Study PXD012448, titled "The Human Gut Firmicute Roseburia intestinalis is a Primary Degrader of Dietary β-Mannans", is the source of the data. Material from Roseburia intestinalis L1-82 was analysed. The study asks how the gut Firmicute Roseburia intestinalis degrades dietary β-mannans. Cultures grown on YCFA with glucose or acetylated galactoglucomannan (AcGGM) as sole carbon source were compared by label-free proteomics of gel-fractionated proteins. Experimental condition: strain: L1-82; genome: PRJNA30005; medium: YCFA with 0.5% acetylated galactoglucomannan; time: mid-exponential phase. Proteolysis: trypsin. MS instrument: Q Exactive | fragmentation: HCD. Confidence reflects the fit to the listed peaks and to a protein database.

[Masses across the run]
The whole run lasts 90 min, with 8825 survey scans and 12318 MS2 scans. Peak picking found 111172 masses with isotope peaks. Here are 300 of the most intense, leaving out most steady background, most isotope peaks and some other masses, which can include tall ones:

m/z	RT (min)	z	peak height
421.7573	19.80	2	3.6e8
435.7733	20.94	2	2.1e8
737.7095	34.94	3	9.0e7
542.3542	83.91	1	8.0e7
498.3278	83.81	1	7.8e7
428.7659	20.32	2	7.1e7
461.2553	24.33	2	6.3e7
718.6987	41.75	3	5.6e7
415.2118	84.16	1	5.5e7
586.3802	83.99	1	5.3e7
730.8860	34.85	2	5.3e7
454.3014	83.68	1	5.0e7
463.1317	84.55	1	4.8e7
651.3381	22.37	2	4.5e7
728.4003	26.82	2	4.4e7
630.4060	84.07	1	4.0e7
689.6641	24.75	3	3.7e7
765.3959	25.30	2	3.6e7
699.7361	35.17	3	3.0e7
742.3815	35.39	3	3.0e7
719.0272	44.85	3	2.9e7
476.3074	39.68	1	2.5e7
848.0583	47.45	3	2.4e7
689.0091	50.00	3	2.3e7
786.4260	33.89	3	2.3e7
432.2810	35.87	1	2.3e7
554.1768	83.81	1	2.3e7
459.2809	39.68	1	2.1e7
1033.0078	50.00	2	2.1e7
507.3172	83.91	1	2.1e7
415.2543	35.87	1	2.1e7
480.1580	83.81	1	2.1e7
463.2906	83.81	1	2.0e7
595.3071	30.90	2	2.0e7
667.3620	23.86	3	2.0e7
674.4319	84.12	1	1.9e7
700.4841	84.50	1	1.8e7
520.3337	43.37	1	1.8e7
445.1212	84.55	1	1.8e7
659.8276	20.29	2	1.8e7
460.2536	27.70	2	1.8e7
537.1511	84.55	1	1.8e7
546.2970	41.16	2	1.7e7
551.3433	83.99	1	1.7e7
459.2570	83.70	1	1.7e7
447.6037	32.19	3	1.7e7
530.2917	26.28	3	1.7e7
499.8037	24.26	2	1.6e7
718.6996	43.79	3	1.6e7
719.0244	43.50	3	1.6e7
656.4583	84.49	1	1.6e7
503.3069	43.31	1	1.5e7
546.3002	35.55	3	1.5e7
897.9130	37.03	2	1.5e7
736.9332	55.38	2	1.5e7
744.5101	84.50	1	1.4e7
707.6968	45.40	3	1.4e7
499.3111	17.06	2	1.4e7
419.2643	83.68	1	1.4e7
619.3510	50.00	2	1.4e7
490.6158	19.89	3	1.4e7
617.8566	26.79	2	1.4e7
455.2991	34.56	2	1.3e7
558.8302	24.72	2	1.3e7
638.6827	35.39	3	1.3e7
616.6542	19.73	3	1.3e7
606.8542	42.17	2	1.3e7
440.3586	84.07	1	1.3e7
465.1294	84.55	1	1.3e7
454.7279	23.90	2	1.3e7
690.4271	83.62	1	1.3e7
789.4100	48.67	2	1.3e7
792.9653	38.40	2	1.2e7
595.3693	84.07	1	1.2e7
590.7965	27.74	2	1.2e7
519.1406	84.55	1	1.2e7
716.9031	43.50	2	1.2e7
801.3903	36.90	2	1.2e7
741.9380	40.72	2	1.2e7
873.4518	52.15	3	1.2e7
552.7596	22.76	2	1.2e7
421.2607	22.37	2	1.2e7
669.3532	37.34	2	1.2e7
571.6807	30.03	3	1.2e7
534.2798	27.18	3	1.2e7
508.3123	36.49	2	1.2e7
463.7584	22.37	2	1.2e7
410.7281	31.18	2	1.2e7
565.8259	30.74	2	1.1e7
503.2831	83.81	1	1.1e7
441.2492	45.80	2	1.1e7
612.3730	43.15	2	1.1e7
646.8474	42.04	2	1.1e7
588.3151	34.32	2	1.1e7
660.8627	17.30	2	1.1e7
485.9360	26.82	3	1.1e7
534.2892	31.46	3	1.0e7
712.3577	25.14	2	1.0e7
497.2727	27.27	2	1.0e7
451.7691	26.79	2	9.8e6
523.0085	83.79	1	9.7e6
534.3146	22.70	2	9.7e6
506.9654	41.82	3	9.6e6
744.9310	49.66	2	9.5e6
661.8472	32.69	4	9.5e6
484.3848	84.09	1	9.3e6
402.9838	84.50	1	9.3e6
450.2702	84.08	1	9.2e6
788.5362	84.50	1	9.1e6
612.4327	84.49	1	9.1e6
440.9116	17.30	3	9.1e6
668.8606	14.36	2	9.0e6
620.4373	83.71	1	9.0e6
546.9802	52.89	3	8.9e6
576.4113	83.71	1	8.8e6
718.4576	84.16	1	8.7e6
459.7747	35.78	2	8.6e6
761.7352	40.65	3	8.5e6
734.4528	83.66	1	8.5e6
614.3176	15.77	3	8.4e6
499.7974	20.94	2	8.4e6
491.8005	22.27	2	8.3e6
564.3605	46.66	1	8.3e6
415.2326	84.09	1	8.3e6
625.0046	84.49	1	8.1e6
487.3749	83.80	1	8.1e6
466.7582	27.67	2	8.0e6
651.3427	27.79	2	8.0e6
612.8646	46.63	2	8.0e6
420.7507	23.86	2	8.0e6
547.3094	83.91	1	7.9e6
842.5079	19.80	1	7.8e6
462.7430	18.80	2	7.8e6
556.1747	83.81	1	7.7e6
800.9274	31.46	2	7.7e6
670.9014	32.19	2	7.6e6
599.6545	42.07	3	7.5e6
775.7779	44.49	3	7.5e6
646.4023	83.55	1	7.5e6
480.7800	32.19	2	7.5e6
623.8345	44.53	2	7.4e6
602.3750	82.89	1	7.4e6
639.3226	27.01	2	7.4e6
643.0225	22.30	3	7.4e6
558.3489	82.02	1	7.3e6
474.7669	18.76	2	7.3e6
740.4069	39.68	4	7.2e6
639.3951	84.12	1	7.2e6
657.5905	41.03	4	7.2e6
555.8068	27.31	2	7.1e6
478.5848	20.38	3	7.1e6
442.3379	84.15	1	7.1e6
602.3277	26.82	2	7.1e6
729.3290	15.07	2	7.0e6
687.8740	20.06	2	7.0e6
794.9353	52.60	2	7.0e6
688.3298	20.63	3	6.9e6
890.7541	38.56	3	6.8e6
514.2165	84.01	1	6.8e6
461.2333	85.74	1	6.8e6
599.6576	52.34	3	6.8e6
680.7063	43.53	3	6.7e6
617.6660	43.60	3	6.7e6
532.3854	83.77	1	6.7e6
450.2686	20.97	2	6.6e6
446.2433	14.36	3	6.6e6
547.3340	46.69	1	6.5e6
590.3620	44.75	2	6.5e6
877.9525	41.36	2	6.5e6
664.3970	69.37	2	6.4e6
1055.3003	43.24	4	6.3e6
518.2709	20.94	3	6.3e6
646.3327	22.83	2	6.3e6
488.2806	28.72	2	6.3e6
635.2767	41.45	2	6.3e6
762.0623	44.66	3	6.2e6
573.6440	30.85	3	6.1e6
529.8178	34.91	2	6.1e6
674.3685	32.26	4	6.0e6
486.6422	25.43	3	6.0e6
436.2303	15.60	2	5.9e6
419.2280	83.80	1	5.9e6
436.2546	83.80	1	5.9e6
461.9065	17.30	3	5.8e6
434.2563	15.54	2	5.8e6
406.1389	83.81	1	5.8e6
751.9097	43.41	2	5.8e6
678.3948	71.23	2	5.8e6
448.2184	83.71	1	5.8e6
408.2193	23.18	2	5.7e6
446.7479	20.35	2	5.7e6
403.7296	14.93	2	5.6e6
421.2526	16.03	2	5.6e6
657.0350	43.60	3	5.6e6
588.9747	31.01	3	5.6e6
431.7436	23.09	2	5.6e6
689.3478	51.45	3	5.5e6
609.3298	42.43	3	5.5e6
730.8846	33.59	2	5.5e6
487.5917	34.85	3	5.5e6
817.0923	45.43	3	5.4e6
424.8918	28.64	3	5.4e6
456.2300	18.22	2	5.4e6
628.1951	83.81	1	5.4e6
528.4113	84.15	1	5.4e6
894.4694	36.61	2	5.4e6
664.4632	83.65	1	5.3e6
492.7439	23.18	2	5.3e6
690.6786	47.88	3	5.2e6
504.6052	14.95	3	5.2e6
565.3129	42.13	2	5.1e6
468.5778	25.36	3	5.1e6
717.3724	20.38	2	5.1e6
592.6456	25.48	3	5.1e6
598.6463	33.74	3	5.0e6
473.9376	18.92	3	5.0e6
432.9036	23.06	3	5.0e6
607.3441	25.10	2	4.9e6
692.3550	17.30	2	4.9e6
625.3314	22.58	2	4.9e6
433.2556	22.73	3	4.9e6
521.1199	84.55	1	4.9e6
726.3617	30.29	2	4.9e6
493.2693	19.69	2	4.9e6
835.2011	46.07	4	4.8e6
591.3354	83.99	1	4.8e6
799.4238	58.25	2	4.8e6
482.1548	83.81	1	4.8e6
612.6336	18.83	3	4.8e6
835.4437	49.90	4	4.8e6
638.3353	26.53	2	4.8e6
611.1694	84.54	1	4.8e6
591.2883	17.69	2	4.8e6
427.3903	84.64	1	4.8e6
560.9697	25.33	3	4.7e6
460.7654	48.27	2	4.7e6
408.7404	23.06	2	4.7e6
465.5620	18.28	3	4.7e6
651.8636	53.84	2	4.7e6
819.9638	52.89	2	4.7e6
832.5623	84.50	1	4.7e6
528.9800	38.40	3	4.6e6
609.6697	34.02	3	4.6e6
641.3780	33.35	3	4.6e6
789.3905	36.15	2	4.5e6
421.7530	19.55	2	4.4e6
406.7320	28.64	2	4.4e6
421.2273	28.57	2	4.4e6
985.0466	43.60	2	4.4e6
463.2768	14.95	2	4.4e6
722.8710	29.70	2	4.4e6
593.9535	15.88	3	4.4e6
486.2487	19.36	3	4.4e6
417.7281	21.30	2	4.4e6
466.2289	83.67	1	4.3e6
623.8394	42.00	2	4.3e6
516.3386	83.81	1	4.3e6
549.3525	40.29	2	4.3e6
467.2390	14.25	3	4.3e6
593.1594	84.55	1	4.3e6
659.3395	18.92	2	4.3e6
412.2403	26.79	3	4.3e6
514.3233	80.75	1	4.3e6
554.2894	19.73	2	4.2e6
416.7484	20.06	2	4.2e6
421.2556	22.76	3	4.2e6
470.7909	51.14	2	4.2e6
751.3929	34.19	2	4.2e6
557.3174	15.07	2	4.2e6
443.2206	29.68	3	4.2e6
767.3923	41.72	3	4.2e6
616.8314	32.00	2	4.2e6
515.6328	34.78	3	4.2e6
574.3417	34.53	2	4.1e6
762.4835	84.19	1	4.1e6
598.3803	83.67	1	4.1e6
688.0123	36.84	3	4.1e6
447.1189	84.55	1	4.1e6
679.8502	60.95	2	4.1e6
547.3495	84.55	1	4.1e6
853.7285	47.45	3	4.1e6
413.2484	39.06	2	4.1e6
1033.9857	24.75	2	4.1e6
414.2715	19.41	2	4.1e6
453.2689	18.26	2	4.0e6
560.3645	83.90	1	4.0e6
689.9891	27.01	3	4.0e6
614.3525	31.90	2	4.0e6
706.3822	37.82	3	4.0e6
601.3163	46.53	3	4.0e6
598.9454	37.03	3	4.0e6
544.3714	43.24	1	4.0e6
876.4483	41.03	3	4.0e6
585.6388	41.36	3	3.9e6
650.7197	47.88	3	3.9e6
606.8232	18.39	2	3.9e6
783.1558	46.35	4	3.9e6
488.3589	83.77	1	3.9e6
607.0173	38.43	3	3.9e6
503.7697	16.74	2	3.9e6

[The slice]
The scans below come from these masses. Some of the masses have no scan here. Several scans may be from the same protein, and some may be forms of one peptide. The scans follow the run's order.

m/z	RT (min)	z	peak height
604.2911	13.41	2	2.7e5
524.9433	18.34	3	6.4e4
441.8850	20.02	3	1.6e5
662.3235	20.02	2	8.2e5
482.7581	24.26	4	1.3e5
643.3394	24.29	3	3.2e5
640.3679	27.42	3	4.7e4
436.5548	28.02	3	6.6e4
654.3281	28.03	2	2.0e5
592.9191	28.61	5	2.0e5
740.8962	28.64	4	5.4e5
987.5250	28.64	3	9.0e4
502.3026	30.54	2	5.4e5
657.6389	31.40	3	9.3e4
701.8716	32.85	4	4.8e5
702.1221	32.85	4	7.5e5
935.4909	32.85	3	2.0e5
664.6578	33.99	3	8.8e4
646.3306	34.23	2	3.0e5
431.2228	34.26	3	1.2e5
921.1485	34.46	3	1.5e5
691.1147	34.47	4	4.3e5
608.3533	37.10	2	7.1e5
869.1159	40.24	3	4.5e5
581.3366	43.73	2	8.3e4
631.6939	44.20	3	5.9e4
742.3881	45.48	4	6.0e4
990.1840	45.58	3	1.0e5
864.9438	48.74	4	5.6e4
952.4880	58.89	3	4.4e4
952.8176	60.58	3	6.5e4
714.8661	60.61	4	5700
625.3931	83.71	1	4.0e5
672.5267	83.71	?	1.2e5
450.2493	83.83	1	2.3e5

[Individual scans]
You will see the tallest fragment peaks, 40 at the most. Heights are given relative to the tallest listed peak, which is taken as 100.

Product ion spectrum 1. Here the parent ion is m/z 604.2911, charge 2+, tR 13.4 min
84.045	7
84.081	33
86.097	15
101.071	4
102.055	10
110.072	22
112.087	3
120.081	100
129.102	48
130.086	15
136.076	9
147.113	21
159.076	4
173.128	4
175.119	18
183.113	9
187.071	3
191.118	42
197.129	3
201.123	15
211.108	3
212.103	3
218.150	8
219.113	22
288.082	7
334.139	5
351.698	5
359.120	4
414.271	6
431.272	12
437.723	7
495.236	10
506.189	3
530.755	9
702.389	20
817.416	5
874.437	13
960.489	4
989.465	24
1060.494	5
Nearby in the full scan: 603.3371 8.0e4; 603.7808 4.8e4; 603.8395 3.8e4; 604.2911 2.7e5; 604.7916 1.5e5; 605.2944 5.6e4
Rank 1: FADGDVGDQKR (99%)
Protein: Orotidine 5'-phosphate decarboxylase (pyrF, C7GD17)
Fragment ions: 120.081: imm. F, 191.118: a2, 84.081: imm. K-NH3, 989.465: y9, 219.113: b2, 702.389: y6, 175.119: y1, 874.437: y8, 431.272: y3, 495.236: y9++, 530.755: y10++, 288.082: internal DGD, 84.045: imm. Q-NH3, 437.723: y8++, 817.416: y7, 1060.494: y10, 334.139: b3, 351.698: y6++, 159.076: internal AD-CO, 359.120: internal ADGD, 101.071: imm. Q, 187.071: internal AD, 506.189: b5, 112.087: imm. R-NH3

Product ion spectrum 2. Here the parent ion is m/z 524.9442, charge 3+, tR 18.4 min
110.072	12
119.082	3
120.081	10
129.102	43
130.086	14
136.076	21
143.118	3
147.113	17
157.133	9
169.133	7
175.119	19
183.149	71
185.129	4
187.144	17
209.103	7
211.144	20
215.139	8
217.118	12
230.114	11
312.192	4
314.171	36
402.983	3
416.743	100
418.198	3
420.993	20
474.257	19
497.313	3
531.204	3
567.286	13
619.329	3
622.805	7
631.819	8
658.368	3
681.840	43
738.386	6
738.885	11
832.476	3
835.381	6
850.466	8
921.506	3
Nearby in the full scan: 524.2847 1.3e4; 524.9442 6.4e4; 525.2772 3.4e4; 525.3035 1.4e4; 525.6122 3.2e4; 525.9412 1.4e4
Rank 1: PITQADDPVAAYRR (99%)
Protein: Orotidine 5'-phosphate decarboxylase (pyrF, C7GD17)
Fragment ions: 416.743: y7++, 183.149: a2, 681.840: y12++, 136.076: imm. Y, 211.144: b2, 474.257: y8++, 175.119: y1, 187.144: internal IT-CO, 567.286: y10++, 230.114: internal TQ, 738.885: y13++ M+1, 215.139: internal IT, 622.805: y11-NH3++, 738.386: y13++, 312.192: b3, 832.476: y7, 658.368: internal PVAAYR, 619.329: y5-NH3

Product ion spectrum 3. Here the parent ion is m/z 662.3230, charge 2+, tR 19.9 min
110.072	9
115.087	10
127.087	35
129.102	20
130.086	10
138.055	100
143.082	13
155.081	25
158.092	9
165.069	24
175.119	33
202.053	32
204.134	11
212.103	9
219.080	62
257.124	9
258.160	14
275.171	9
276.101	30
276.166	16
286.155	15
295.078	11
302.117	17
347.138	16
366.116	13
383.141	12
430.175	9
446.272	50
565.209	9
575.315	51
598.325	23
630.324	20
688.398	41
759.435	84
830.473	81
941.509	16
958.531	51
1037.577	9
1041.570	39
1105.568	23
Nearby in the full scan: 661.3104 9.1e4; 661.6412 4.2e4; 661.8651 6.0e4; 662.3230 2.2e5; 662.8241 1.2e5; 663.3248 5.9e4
Rank 1: AM(+15.99)M(+15.99)QAAIEGLTR (99%)
Protein: Orotidine 5'-phosphate decarboxylase (pyrF, C7GD17)
Fragment ions: 759.435: y7, 830.473: y8, 219.080: b2, 575.315: y5, 958.531: y9, 446.272: y4, 688.398: y6, 1041.570: y10-CH4SO, 175.119: y1, 276.101: internal M(+15.99)Q, 155.081: b2-CH4SO, 1105.568: y10, 630.324: precursor-CH4SO++, 302.117: b3-CH4SO, 347.138: internal M(+15.99)QA, 941.509: y9-NH3, 276.166: y2, 366.116: b3, 143.082: internal AA, 295.078: internal M(+15.99)M(+15.99), 115.087: internal AA-CO, 430.175: b4-CH4SO, 158.092: y1-NH3, 565.209: b5

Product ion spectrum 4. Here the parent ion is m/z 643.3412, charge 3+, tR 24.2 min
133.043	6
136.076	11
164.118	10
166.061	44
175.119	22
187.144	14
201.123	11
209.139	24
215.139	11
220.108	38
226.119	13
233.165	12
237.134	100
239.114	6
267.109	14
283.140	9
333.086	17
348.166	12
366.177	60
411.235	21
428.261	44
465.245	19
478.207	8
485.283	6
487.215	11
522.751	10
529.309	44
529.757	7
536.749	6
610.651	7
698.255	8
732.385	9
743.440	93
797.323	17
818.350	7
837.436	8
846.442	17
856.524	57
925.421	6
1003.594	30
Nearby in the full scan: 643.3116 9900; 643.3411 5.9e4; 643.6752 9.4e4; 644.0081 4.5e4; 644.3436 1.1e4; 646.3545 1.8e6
Rank 1: VHEVC(+57.02)GDKFLTITPGVR (99%)
Protein: Orotidine 5'-phosphate decarboxylase (pyrF, C7GD17)
Fragment ions: 237.134: b2, 743.440: y7, 366.177: b3, 856.524: y8, 529.309: y5, 428.261: y4, 1003.594: y9, 209.139: a2, 175.119: y1, 411.235: y4-NH3, 465.245: b4, 846.442: y15++, 333.086: internal C(+57.02)GD, 797.323: b7, 267.109: internal HE, 187.144: internal LT-CO, 348.166: b3-H2O, 215.139: internal LT, 732.385: y13++, 837.436: y15-H2O++, 925.421: b8, 536.749: b9++, 133.043: imm. C(cam), 239.114: internal HE-CO

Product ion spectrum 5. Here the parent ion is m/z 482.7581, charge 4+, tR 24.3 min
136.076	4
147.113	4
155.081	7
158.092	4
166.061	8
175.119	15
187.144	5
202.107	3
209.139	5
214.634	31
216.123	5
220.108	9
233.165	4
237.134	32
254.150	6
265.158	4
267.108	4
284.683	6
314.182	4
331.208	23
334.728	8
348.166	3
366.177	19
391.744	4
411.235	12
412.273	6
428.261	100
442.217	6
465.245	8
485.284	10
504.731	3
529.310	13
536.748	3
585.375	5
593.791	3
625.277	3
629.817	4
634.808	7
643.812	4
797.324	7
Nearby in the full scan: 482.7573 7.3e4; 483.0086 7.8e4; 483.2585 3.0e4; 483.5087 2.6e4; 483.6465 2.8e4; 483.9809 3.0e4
Same neutral mass as scan 4, in a different charge state and at about the same time. The peaks in common include that scan's b2, b3, b4, b7, b9++, y1, y4 and y5.
Rank 1: VHEVC(+57.02)GDKFLTITPGVR (99%)
Protein: Orotidine 5'-phosphate decarboxylase (pyrF, C7GD17)
Fragment ions: 428.261: y4, 237.134: b2, 214.634: y4++, 331.208: y3, 366.177: b3, 175.119: y1, 529.310: y5, 411.235: y4-NH3, 465.245: b4, 634.808: b11-H2O++, 797.324: b7, 155.081: internal PG, 254.150: internal PGV, 209.139: a2, 158.092: y1-NH3, 265.158: y5++, 267.108: internal HE, 314.182: y3-NH3, 643.812: b11++, 536.748: b9++, 625.277: b5, 348.166: b3-H2O

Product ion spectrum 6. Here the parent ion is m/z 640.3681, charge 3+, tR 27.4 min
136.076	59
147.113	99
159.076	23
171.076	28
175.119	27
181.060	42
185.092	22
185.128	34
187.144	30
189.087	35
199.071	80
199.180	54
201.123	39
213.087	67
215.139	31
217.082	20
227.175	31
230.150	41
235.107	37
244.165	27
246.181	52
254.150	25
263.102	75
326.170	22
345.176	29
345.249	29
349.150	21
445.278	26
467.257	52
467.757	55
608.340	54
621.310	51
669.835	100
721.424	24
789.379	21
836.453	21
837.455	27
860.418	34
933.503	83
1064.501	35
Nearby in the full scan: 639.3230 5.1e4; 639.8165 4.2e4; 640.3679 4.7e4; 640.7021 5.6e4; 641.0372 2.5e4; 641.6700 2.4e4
Rank 1: TKDFVTAVDEKNIIVVK (90%)
Protein: Carbohydrate diacid regulator (cdaR_1, C7G5A5)
Fragment ions: 147.113: y1, 246.181: y2, 230.150: b2, 345.176: b3, 345.249: y3, 837.455: b15++

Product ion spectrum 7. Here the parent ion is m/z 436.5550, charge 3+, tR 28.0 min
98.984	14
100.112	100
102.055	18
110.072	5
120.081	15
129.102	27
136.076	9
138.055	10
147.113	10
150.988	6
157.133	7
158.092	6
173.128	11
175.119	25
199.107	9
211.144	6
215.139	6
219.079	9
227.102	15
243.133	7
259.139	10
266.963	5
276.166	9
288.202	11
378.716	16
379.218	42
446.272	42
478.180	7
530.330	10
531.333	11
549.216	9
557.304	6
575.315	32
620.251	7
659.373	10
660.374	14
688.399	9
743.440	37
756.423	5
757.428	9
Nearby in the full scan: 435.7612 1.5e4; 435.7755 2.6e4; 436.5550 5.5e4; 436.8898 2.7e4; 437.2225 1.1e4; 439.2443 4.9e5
Compared with scan 3, this peptide measures about 15.99 Da lighter. Recurring here: scan 3's b2, y1, y2, y4, y5 and y6. Shifted by that mass: scan 3's b5 to 549.216.
Rank 1: AM(+15.99)MQAAIEGLTR (90%); else AMM(+15.99)QAAIEGLTR (10%)
Protein: Orotidine 5'-phosphate decarboxylase (pyrF, C7GD17)
Fragment ions under the best match: 446.272: y4, 575.315: y5, 175.119: y1, 102.055: imm. E, 259.139: y2-NH3, 549.216: b5, 688.399: y6, 219.079: b2, 276.166: y2, 478.180: b4, 620.251: b6, 158.092: y1-NH3, 557.304: y5-H2O

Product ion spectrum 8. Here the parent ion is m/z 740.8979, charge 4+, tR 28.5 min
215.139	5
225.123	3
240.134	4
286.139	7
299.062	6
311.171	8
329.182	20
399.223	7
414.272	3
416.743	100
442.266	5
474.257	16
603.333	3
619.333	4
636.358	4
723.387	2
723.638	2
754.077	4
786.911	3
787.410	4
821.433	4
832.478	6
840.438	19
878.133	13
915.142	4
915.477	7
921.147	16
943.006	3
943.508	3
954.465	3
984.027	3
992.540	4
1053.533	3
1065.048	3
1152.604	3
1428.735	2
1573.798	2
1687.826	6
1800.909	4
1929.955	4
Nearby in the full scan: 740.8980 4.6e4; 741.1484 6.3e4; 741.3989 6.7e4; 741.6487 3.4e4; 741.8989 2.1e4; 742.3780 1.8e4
Relative to scan 2, this peptide measures about 1387.75 Da heavier. The peaks in common include that scan's y7, y7++ and y8++.
Rank 1: AKELGSDYIVVGRPITQADDPVAAYRR (90%)
Protein: Orotidine 5'-phosphate decarboxylase (pyrF, C7GD17)
Fragment ions: 416.743: y7++, 329.182: b3, 840.438: y23+++, 921.147: y25+++, 474.257: y8++, 878.133: y24+++, 311.171: b3-H2O, 832.478: y7, 442.266: b4, 215.139: internal IT, 636.358: y5, 992.540: y18++, 787.410: y14++ M+1, 821.433: y22+++, 754.077: y20+++, 619.333: y5-NH3, 943.508: y17++ M+1, 984.027: y18-NH3++, 786.911: y14++, 1065.048: b20++, 414.272: a4, 943.006: y17++

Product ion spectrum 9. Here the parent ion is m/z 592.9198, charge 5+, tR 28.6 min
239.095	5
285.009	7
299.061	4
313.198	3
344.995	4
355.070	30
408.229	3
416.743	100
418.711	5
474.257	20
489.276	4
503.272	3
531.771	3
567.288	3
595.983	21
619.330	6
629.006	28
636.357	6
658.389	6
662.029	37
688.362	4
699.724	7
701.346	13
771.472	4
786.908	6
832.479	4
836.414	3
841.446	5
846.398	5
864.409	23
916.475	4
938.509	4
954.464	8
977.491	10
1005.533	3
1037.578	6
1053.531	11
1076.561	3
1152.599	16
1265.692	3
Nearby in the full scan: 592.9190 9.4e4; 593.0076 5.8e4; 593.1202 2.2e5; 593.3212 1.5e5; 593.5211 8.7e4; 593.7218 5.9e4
The same neutral mass as scan 8, at another charge and at about the same time. Recurring here: that scan's y5, y7, y7++, y8++ and y14++.
Rank 1: AKELGSDYIVVGRPITQADDPVAAYRR (90%)
Protein: Orotidine 5'-phosphate decarboxylase (pyrF, C7GD17)
Fragment ions: 416.743: y7++, 662.029: y18+++, 629.006: y17+++, 864.409: b8, 595.983: y16+++, 474.257: y8++, 701.346: b7, 977.491: b9, 699.724: y19+++, 786.908: y14++, 636.357: y5, 619.330: y5-NH3, 846.398: b8-H2O, 832.479: y7, 567.288: y10++, 313.198: internal VGR, 408.229: y7-NH3++, 1076.561: b10, 531.771: y9++, 836.414: a8

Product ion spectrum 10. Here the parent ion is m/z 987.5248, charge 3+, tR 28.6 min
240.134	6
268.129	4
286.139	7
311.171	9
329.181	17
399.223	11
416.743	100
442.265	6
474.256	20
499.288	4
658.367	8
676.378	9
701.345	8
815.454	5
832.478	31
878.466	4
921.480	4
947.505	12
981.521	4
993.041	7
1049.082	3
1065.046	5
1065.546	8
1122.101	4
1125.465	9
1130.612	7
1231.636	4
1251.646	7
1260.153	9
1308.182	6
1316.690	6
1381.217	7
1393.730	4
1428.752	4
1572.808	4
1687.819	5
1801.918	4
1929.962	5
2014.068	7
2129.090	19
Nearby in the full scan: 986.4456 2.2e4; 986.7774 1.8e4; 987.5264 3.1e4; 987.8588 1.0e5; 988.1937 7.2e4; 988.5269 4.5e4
The same neutral mass as scan 8, in a different charge state and at about the same time. Recurring here: scan 8's b3, b4, b20++, y7, y7++ and y8++.
Rank 1: AKELGSDYIVVGRPITQADDPVAAYRR (90%)
Protein: Orotidine 5'-phosphate decarboxylase (pyrF, C7GD17)
Fragment ions: 416.743: y7++, 832.478: y7, 474.256: y8++, 2129.090: b20, 329.181: b3, 947.505: y8, 1260.153: y23++, 311.171: b3-H2O, 658.367: internal PVAAYR, 701.345: b7, 1065.546: b20++ M+1, 1381.217: y25++, 2014.068: b19, 1130.612: y20++, 1251.646: y23-NH3++, 1316.690: y24++, 442.265: b4, 1308.182: y24-NH3++, 815.454: y7-NH3, 1065.046: b20++, 1393.730: b26++, 1572.808: y14, 499.288: b5, 1231.636: y22++, 981.521: precursor-H2O+++, 1122.101: y20-NH3++, 1049.082: y19++

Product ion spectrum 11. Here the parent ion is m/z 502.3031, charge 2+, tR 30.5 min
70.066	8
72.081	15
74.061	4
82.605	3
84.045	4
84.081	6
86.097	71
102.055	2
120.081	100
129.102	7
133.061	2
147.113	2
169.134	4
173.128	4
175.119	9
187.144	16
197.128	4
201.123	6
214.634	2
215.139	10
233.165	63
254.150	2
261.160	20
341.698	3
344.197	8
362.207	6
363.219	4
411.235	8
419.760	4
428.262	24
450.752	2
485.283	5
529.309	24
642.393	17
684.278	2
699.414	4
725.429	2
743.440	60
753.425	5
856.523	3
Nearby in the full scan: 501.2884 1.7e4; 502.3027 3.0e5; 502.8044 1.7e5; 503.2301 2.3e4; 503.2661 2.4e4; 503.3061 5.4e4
Compared with scan 4, this peptide measures about 924.41 Da lighter. The peaks in common include scan 4's y1, y4, y5, y7 and y8.
Rank 1: FLTITPGVR (99%)
Protein: Orotidine 5'-phosphate decarboxylase (pyrF, C7GD17)
Fragment ions: 120.081: imm. F, 86.097: imm. L/I, 233.165: a2, 743.440: y7, 428.262: y4, 529.309: y5, 261.160: b2, 642.393: y6, 187.144: internal LT-CO, 72.081: imm. V, 215.139: internal LT, 175.119: y1, 411.235: y4-NH3, 70.066: imm. P, 344.197: b3-H2O, 362.207: b3, 363.219: y7-H2O++, 74.061: imm. T, 419.760: y8-H2O++, 197.128: internal LT-H2O, 856.523: y8, 214.634: y4++, 725.429: y7-H2O, 254.150: internal PGV

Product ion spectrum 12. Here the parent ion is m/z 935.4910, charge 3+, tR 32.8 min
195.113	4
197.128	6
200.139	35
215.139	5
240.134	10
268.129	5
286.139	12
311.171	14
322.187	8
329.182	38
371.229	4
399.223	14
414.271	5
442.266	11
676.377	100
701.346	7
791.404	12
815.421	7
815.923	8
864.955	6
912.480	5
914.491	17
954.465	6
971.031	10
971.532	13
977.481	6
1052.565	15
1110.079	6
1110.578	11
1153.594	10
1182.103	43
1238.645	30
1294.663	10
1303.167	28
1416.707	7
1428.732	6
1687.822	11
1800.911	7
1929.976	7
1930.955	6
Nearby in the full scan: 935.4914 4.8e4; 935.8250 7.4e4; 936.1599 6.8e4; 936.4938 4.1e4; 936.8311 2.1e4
Relative to scan 10, the neutral mass is about 156.10 Da lighter. Shared peaks include that scan's b3, b4 and b7. Shifted by that mass, divided by the ion's charge: that scan's y7 to 676.377 (y6 here), y8 to 791.404 (y7 here), y14 to 1416.707 (y13 here), y19++ to 971.031 (y18++ here), y20++ to 1052.565 (y19++ here).
Rank 1: AKELGSDYIVVGRPITQADDPVAAYR (99%)
Protein: Orotidine 5'-phosphate decarboxylase (pyrF, C7GD17)
Fragment ions: 676.377: y6, 1182.103: y22++, 329.182: b3, 200.139: b2, 1238.645: y23++, 1303.167: y24++, 1052.565: y19++, 311.171: b3-H2O, 971.532: y18++ M+1, 791.404: y7, 1110.578: y20++ M+1, 442.266: b4, 1153.594: y21++, 1294.663: y24-NH3++, 971.031: y18++, 815.923: y15++ M+1, 815.421: y15++, 701.346: b7, 1416.707: y13, 864.955: y16++, 1110.079: y20++, 197.128: internal PV, 414.271: a4, 215.139: internal IT, 371.229: internal KEL

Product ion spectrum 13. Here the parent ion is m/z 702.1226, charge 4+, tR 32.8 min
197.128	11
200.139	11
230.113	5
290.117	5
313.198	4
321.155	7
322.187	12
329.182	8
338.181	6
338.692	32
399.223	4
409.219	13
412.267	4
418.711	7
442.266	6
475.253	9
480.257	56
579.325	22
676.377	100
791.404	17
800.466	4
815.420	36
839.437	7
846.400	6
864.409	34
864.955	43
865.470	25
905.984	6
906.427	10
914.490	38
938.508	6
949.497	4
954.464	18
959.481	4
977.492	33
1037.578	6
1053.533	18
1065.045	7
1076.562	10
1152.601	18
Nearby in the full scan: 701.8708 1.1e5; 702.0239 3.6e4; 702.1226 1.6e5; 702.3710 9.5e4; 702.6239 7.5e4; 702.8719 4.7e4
Rank 1: AKELGSDYIVVGRPITQADDPVAAYR with an M+1 precursor (99%)
Protein: Orotidine 5'-phosphate decarboxylase (pyrF, C7GD17)
Fragment ions: 676.377: y6, 480.257: y4, 864.955: y16++, 815.420: y15++, 864.409: b8, 977.492: b9, 338.692: y6++, 579.325: y5, 791.404: y7, 409.219: y3, 200.139: b2, 197.128: internal PV, 906.427: y8, 1076.562: b10, 329.182: b3, 321.155: y2-NH3, 1065.045: b20++, 442.266: b4, 846.400: b8-H2O, 338.181: y2, 905.984: b17-NH3++, 230.113: internal TQ, 959.481: b9-H2O, 412.267: internal VVGR, 949.497: a9, 313.198: internal VGR

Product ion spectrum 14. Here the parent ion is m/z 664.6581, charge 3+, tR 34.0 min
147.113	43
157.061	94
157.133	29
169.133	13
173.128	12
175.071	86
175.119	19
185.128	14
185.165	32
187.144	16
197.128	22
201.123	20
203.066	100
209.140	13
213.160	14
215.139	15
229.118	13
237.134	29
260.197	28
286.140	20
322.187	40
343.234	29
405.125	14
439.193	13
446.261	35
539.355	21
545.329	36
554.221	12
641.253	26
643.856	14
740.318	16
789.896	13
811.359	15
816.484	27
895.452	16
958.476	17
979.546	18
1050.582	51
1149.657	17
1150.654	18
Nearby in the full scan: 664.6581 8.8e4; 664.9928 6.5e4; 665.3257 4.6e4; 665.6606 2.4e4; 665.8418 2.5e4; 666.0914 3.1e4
Rank 1: SDSDSDVHVAYGTIVGEIK (99%)
Protein: Carbohydrate diacid regulator (cdaR_1, C7G5A5)
Fragment ions: 203.066: b2, 175.071: a2, 1050.582: y10, 147.113: y1, 545.329: y5, 446.261: y4, 185.165: internal IV-CO, 237.134: internal VH, 260.197: y2, 816.484: y8, 197.128: internal TI-H2O, 286.140: internal VGE, 979.546: y9, 1150.654: y11 M+1, 1149.657: y11, 895.452: y17++, 187.144: internal TI-CO, 215.139: internal TI, 643.856: y12++, 405.125: b4, 213.160: internal IV, 439.193: internal SDVH, 209.140: internal VH-CO

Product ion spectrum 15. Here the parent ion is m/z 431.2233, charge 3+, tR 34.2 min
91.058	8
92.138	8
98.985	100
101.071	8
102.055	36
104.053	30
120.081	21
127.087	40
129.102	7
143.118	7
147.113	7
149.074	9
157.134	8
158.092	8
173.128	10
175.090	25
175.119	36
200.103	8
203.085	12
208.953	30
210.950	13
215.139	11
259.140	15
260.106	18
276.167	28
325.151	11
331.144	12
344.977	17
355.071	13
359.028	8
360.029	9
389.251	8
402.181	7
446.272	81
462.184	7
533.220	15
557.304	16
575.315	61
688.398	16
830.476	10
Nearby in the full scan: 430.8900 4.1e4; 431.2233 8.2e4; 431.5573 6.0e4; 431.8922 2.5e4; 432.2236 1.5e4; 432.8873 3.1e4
Against scan 7, the neutral mass is about 16.00 Da lighter. The peaks in common include scan 7's y1, y2, y4, y5 and y6. Shifted by that mass: that scan's b2 to 203.085, b4 to 462.184, b5 to 533.220.
Rank 1: AMMQAAIEGLTR (99%)
Protein: Orotidine 5'-phosphate decarboxylase (pyrF, C7GD17)
Fragment ions: 446.272: y4, 575.315: y5, 102.055: imm. E, 175.119: y1, 104.053: imm. M, 276.167: y2, 175.090: a2, 260.106: internal MQ, 688.398: y6, 557.304: y5-H2O, 533.220: b5, 259.140: y2-NH3, 331.144: internal MQA, 203.085: b2, 215.139: internal LT, 830.476: y8, 158.092: y1-NH3, 101.071: imm. Q, 200.103: internal QA, 389.251: y3, 462.184: b4, 402.181: internal MQAA

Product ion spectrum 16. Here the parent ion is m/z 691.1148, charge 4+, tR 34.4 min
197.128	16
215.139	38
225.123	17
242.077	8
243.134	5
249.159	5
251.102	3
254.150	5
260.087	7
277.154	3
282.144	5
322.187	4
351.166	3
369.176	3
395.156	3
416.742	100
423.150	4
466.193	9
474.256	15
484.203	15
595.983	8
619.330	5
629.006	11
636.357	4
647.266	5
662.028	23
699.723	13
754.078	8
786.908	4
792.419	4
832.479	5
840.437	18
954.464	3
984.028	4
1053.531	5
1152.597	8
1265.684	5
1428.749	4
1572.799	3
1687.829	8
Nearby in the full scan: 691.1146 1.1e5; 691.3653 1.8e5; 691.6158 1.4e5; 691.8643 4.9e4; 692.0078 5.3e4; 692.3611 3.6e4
Against scan 10, this peptide measures about 199.12 Da lighter. Recurring here: that scan's y7, y7++, y8++ and y14.
Rank 1: ELGSDYIVVGRPITQADDPVAAYRR (90%)
Protein: Orotidine 5'-phosphate decarboxylase (pyrF, C7GD17)
Fragment ions: 416.742: y7++, 215.139: a2, 662.028: y18+++, 840.437: y23+++, 225.123: b2-H2O, 197.128: internal PV, 474.256: y8++, 484.203: b5-H2O, 699.723: y19+++, 629.006: y17+++, 242.077: internal GSD-H2O, 595.983: y16+++, 754.078: y20+++, 260.087: internal GSD, 832.479: y7, 243.134: b2, 619.330: y5-NH3, 282.144: b3-H2O, 249.159: internal YI-CO, 647.266: b6-H2O, 786.908: y14++, 792.419: y21+++, 423.150: internal GSDY, 636.357: y5, 984.028: y18-NH3++, 369.176: b4-H2O, 277.154: internal YI, 1572.799: y14

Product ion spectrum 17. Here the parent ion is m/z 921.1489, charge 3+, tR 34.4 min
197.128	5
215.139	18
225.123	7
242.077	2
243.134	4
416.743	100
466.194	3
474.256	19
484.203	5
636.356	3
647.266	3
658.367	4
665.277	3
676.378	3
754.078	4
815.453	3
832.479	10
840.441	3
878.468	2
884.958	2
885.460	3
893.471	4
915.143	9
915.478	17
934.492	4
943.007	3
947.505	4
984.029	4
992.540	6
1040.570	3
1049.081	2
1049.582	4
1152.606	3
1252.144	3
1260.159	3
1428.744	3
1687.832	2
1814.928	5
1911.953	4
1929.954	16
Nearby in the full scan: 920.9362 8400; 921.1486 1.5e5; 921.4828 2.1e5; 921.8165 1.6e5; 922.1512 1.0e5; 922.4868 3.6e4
Same neutral mass as scan 16, at another charge and at about the same time. Recurring here: that scan's b2, y5, y7, y7++, y8++ and y23+++.
Rank 1: ELGSDYIVVGRPITQADDPVAAYRR (90%)
Protein: Orotidine 5'-phosphate decarboxylase (pyrF, C7GD17)
Fragment ions: 416.743: y7++, 474.256: y8++, 215.139: a2, 915.478: precursor-NH3+++, 1929.954: b18, 832.479: y7, 915.143: precursor-H2O+++, 225.123: b2-H2O, 992.540: y18++, 197.128: internal PV, 1814.928: b17, 484.203: b5-H2O, 984.029: y18-NH3++, 947.505: y8, 1049.582: y19++ M+1, 934.492: y17-NH3++, 1911.953: b18-H2O, 243.134: b2, 893.471: y16++, 658.367: internal PVAAYR, 1260.159: y23++, 636.356: y5, 815.453: y7-NH3, 943.007: y17++, 885.460: y16-NH3++ M+1, 840.441: y23+++, 1040.570: y19-NH3++, 665.277: b6, 647.266: b6-H2O, 884.958: y16-NH3++, 1049.081: y19++

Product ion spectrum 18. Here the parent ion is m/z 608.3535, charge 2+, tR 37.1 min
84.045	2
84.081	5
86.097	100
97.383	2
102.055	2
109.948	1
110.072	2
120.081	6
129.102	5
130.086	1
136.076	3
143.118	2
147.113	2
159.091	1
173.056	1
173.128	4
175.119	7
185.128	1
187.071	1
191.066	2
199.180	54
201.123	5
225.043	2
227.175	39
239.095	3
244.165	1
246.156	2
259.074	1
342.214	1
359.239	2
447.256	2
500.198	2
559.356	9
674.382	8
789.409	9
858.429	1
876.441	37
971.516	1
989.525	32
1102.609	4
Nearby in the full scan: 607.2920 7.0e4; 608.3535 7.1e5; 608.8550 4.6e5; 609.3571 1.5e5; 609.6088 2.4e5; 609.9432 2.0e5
Rank 1: ILISDDSILAR (99%)
Protein: Stage 0 sporulation protein A homolog (cheY_1, C7GDG4)
Fragment ions: 86.097: imm. L/I, 199.180: a2, 227.175: b2, 876.441: y8, 989.525: y9, 559.356: y5, 789.409: y7, 674.382: y6, 175.119: y1, 201.123: internal IS, 1102.609: y10, 173.128: internal IS-CO, 246.156: y2, 359.239: y3, 858.429: y8-H2O, 971.516: y9-H2O, 342.214: y3-NH3, 185.128: internal LA

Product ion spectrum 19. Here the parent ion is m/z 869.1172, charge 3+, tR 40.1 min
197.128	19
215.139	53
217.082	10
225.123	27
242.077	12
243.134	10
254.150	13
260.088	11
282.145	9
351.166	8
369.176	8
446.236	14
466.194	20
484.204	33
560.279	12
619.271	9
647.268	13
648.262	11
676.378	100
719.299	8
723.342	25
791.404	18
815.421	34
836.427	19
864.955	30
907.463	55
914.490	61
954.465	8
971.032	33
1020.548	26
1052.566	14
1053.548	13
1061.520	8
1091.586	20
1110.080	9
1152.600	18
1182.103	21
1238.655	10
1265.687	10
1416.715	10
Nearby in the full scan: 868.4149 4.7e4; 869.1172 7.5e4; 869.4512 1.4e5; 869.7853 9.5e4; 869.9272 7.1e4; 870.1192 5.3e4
Compared with scan 17, this peptide measures about 156.10 Da lighter. Shared peaks include scan 17's b2. Moved by the same mass, divided by the ion's charge: scan 17's y7 to 676.378 (y6 here), y8 to 791.404 (y7 here), y16++ to 815.421 (y15++ here), y17++ to 864.955 (y16++ here), y18++ to 914.490 (y17++ here).
Rank 1: ELGSDYIVVGRPITQADDPVAAYR (90%)
Protein: Orotidine 5'-phosphate decarboxylase (pyrF, C7GD17)
Fragment ions: 676.378: y6, 914.490: y17++, 215.139: a2, 815.421: y15++, 484.204: b5-H2O, 971.032: y18++, 864.955: y16++, 225.123: b2-H2O, 1182.103: y22++, 197.128: internal PV, 791.404: y7, 1052.566: y19++, 647.268: b6-H2O, 242.077: internal GSD-H2O, 260.088: internal GSD, 243.134: b2, 1416.715: y13, 1238.655: y23++, 282.145: b3-H2O, 1110.080: y20++, 369.176: b4-H2O

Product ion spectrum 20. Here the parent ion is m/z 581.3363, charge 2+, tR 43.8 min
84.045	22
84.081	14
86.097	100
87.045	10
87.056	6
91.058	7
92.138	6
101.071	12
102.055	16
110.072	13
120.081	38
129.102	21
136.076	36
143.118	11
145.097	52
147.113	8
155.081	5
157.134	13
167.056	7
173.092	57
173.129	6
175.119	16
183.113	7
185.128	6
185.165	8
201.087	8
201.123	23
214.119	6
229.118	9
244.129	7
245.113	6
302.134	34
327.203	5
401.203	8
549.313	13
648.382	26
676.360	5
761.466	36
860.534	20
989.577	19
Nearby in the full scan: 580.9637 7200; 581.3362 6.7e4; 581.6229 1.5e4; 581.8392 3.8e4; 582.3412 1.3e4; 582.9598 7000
Rank 1: TAEVIVNLFR (99%)
Protein: Carbohydrate diacid regulator (cdaR_1, C7G5A5)
Fragment ions: 86.097: imm. L/I, 173.092: b2, 145.097: a2, 120.081: imm. F, 761.466: y6, 302.134: b3, 648.382: y5, 201.123: internal EV-CO, 84.045: imm. E-H2O, 860.534: y7, 989.577: y8, 102.055: imm. E, 175.119: y1, 549.313: y4, 229.118: internal EV, 401.203: b4, 201.087: internal AE, 214.119: internal VN, 87.056: imm. N, 155.081: b2-H2O, 327.203: internal IVN

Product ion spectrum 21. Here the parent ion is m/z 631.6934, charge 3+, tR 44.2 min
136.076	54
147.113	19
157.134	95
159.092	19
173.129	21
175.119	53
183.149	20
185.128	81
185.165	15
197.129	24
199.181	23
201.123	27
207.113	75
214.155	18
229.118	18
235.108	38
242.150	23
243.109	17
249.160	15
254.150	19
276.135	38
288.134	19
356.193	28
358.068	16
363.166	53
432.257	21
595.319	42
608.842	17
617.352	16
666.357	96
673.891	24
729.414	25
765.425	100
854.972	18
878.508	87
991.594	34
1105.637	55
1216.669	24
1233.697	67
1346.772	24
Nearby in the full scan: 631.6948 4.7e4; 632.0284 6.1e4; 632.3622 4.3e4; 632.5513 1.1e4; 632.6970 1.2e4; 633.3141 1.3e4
Rank 1: IASFQIQNLLVAYKER (99%)
Protein: Carbohydrate diacid regulator (cdaR_1, C7G5A5)
Fragment ions: 765.425: y6, 666.357: y5, 157.134: a2, 878.508: y7, 185.128: b2, 207.113: internal SF-CO, 1233.697: y10, 1105.637: y9, 136.076: imm. Y, 363.166: internal SFQ, 175.119: y1, 595.319: y4, 276.135: internal FQ, 235.108: internal SF, 991.594: y8, 356.193: internal IQN, 729.414: y12-NH3++, 1216.669: y10-NH3, 1346.772: y11, 673.891: y11++, 242.150: internal QI, 432.257: y3, 254.150: b3-H2O, 854.972: y14++, 214.155: internal QI-CO, 243.109: internal QN, 608.842: y10-NH3++, 617.352: y10++

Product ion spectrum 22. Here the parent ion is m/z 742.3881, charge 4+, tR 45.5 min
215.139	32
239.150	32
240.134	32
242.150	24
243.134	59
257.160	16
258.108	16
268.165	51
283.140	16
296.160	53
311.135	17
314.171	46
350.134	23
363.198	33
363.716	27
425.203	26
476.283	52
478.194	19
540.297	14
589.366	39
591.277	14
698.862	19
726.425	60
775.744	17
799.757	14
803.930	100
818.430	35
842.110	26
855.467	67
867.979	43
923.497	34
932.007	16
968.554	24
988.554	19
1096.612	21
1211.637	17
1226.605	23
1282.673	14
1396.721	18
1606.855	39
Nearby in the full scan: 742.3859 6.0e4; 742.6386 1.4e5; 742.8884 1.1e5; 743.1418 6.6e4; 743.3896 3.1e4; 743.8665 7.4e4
Rank 1: EAIEAGASDFIQKPINADQIEHIITSR (99%)
Protein: Stage 0 sporulation protein A homolog (cheY_1, C7GDG4)
Fragment ions: 803.930: y14++, 855.467: y7, 726.425: y6, 243.134: internal IE, 296.160: b3-H2O, 476.283: y4, 314.171: b3, 867.979: y15++, 589.366: y5, 1606.855: y14, 818.430: y22+++, 923.497: y16-NH3++, 363.198: y3, 215.139: internal IT, 363.716: y6++, 842.110: y23+++, 425.203: b4-H2O, 968.554: y8, 242.150: internal IQ, 350.134: internal SDF, 1096.612: y9, 698.862: y12++, 988.554: y17++, 1396.721: y12, 1211.637: y10, 775.744: y20+++, 932.007: y16++, 257.160: internal QK, 258.108: internal EAG, 1282.673: y11, 540.297: y9-NH3++

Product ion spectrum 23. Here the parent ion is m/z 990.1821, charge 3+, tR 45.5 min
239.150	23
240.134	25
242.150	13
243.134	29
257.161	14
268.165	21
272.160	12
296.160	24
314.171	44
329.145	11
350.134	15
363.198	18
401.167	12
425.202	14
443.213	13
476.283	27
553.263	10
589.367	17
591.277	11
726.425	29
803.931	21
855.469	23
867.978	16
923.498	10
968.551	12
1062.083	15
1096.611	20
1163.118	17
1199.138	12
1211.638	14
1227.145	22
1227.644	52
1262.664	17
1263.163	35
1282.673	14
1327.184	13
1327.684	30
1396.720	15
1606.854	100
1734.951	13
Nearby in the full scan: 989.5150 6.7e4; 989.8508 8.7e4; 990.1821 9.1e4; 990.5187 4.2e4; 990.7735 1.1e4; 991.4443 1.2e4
Rank 1: EAIEAGASDFIQKPINADQIEHIITSR with an M+2 precursor (99%)
Protein: Stage 0 sporulation protein A homolog (cheY_1, C7GDG4)
Fragment ions: 1606.854: y14, 1227.644: y22++ M+1, 314.171: b3, 1263.163: y23++ M+1, 1327.684: y24++ M+1, 243.134: internal IE, 726.425: y6, 476.283: y4, 296.160: b3-H2O, 855.469: y7, 1227.145: y22++, 803.931: y14++, 1096.611: y9, 363.198: y3, 1163.118: y20++, 589.367: y5, 1262.664: y23++, 867.978: y15++, 350.134: internal SDF, 1062.083: y18++, 1396.720: y12, 1211.638: y10, 425.202: b4-H2O, 1282.673: y11, 257.161: internal QK, 443.213: b4, 1734.951: y15, 242.150: internal IQ, 1327.184: y24++, 968.551: y8, 329.145: internal EAGA, 923.498: y16-NH3++, 553.263: b6-H2O

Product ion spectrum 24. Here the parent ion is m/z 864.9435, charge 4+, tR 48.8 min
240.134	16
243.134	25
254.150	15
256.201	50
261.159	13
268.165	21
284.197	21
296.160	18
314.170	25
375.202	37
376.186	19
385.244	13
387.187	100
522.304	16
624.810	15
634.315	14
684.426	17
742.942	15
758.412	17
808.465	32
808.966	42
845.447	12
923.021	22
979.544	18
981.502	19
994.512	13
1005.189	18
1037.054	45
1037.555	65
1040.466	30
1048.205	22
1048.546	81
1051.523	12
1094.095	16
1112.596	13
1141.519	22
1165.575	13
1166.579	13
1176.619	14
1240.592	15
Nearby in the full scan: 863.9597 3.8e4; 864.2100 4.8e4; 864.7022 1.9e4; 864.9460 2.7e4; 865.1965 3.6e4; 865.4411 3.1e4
Rank 1: EAIEAGASDFIQKPINADQIEHIITSRFEGR with an M+1 precursor (50%); else EAIEAGASDFIQ(+0.98)KPINADQIEHIITSRFEGR (5%)
Protein: Stage 0 sporulation protein A homolog (cheY_1, C7GDG4), if the peptide is right
Fragment ions under the best match: 1048.546: y18++, 314.170: b3, 1048.205: y28+++, 981.502: y26+++, 376.186: internal DFI, 1005.189: y27+++, 296.160: b3-H2O, 1176.619: y20++, 1112.596: y19++

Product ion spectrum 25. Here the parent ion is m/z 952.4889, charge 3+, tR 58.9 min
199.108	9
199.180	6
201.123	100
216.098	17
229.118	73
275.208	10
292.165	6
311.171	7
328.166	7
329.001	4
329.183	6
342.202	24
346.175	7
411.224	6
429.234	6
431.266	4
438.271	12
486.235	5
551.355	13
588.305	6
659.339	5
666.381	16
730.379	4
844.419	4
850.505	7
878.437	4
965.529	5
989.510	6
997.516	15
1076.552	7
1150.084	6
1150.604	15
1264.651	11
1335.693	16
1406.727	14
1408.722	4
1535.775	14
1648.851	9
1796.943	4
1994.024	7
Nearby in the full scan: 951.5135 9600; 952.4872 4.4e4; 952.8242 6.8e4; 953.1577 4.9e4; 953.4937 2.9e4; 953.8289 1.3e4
Rank 1: DILSQFGTPTFLEAANGQDAIDIYKK (99%)
Protein: Stage 0 sporulation protein A homolog (cheY_1, C7GDG4)
Fragment ions: 201.123: a2, 229.118: b2, 342.202: b3, 216.098: internal SQ, 1335.693: y12, 666.381: y5, 997.516: y18++, 1150.604: y10, 1406.727: y13, 1535.775: y14, 551.355: y4, 438.271: y3, 1264.651: y11, 275.208: y2, 1648.851: y15, 199.108: internal TP, 850.505: y7, 346.175: internal PTF, 328.166: internal PTF-H2O, 311.171: internal LSQ-H2O, 1076.552: y20++, 1994.024: y18, 292.165: internal YK, 429.234: b4, 588.305: internal PTFLE, 329.183: internal LSQ, 1150.084: y21++, 411.224: b4-H2O, 659.339: y12-H2O++, 965.529: y8, 844.419: b8-H2O

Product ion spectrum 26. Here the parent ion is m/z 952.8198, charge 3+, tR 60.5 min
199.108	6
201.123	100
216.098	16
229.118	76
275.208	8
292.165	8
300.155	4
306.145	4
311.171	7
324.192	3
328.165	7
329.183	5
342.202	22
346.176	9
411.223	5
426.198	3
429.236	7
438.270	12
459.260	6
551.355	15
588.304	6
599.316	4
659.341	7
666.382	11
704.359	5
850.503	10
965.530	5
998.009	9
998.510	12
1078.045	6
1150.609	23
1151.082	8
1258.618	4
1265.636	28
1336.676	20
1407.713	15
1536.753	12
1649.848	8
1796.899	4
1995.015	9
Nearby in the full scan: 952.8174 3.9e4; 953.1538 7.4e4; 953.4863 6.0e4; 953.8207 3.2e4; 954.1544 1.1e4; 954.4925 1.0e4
Relative to scan 25, the neutral mass is about 0.99 Da heavier. Recurring here: scan 25's b4, y2, y3, y4, y5, y7, y8 and y10. Shifted by that mass: scan 25's y11 to 1265.636, y12 to 1336.676, y13 to 1407.713, y14 to 1536.753, y15 to 1649.848.
Rank 1: DILSQFGTPTFLEAAN(+0.98)GQDAIDIYKK (99%)
Protein: Stage 0 sporulation protein A homolog (cheY_1, C7GDG4)
Fragment ions: 201.123: a2, 229.118: b2, 1265.636: y11, 1150.609: y10, 342.202: b3, 1336.676: y12, 216.098: internal SQ, 551.355: y4, 1407.713: y13, 1536.753: y14, 998.510: y18++ M+1, 438.270: y3, 666.382: y5, 850.503: y7, 346.176: internal PTF, 998.009: y18++, 1995.015: y18, 275.208: y2, 1649.848: y15, 292.165: internal YK, 311.171: internal LSQ-H2O, 328.165: internal PTF-H2O, 429.236: b4, 659.341: internal PTFLEA, 588.304: internal PTFLE, 459.260: internal PTFL, 199.108: internal TP, 411.223: b4-H2O, 965.530: y8, 329.183: internal LSQ, 704.359: b6, 306.145: internal FGT, 1796.899: y16, 300.155: internal TPT, 324.192: b3-H2O

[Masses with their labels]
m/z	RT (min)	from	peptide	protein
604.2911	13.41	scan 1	FADGDVGDQKR	pyrF
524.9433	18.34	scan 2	PITQADDPVAAYRR	pyrF
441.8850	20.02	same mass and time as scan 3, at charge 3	AM(+15.99)M(+15.99)QAAIEGLTR	pyrF
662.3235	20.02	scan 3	AM(+15.99)M(+15.99)QAAIEGLTR	pyrF
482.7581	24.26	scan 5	VHEVC(+57.02)GDKFLTITPGVR	pyrF
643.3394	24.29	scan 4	VHEVC(+57.02)GDKFLTITPGVR	pyrF
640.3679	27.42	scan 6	TKDFVTAVDEKNIIVVK	Carbohydrate diacid regulator (C7G5A5)
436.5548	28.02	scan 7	AM(+15.99)MQAAIEGLTR (site uncertain)	pyrF
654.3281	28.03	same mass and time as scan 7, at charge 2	AM(+15.99)MQAAIEGLTR (site uncertain)	pyrF
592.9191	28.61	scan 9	AKELGSDYIVVGRPITQADDPVAAYRR	pyrF
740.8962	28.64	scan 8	AKELGSDYIVVGRPITQADDPVAAYRR	pyrF
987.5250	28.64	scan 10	AKELGSDYIVVGRPITQADDPVAAYRR	pyrF
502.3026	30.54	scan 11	FLTITPGVR	pyrF
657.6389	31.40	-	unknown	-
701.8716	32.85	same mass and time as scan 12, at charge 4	AKELGSDYIVVGRPITQADDPVAAYR	pyrF
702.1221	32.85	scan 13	AKELGSDYIVVGRPITQADDPVAAYR with an M+1 precursor	pyrF
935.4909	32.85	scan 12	AKELGSDYIVVGRPITQADDPVAAYR	pyrF
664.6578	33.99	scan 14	SDSDSDVHVAYGTIVGEIK	Carbohydrate diacid regulator (C7G5A5)
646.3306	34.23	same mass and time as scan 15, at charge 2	AMMQAAIEGLTR	pyrF
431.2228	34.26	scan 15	AMMQAAIEGLTR	pyrF
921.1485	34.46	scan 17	ELGSDYIVVGRPITQADDPVAAYRR	pyrF
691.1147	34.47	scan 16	ELGSDYIVVGRPITQADDPVAAYRR	pyrF
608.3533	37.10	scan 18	ILISDDSILAR	Stage 0 sporulation protein A homolog (C7GDG4)
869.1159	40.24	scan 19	ELGSDYIVVGRPITQADDPVAAYR	pyrF
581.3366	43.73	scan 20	TAEVIVNLFR	Carbohydrate diacid regulator (C7G5A5)
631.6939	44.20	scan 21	IASFQIQNLLVAYKER	Carbohydrate diacid regulator (C7G5A5)
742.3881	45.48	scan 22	EAIEAGASDFIQKPINADQIEHIITSR	Stage 0 sporulation protein A homolog (C7GDG4)
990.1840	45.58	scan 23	EAIEAGASDFIQKPINADQIEHIITSR with an M+2 precursor	Stage 0 sporulation protein A homolog (C7GDG4)
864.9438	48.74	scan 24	EAIEAGASDFIQKPINADQIEHIITSRFEGR with an M+1 precursor (uncertain)	Stage 0 sporulation protein A homolog (C7GDG4), if the peptide is right
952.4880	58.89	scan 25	DILSQFGTPTFLEAANGQDAIDIYKK	Stage 0 sporulation protein A homolog (C7GDG4)
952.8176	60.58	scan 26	DILSQFGTPTFLEAAN(+0.98)GQDAIDIYKK	Stage 0 sporulation protein A homolog (C7GDG4)
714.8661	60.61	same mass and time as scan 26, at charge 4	DILSQFGTPTFLEAAN(+0.98)GQDAIDIYKK	Stage 0 sporulation protein A homolog (C7GDG4)
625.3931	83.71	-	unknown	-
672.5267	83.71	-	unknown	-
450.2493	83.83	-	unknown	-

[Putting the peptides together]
- Scans 1, 2, 3, 4, 5, 7, 8, 9, 10, 11, 12, 13, 15, 16, 17 and 19: 9 peptides of Orotidine 5'-phosphate decarboxylase (pyrF, C7GD17). These scans cover residues 93-104, 165-192 and 199-225 of its 232 residues.
- Scans 6, 14, 20 and 21: 4 peptides of Carbohydrate diacid regulator (cdaR_1, C7G5A5). These scans cover residues 92-107, 169-185 and 199-227 of its 362 residues.
- Scans 18, 22, 23, 25 and 26: 3 peptides of Stage 0 sporulation protein A homolog (cheY_1, C7GDG4). These scans cover residues 8-18, 23-48 and 95-121 of its 125 residues. Scan 24 may belong here too.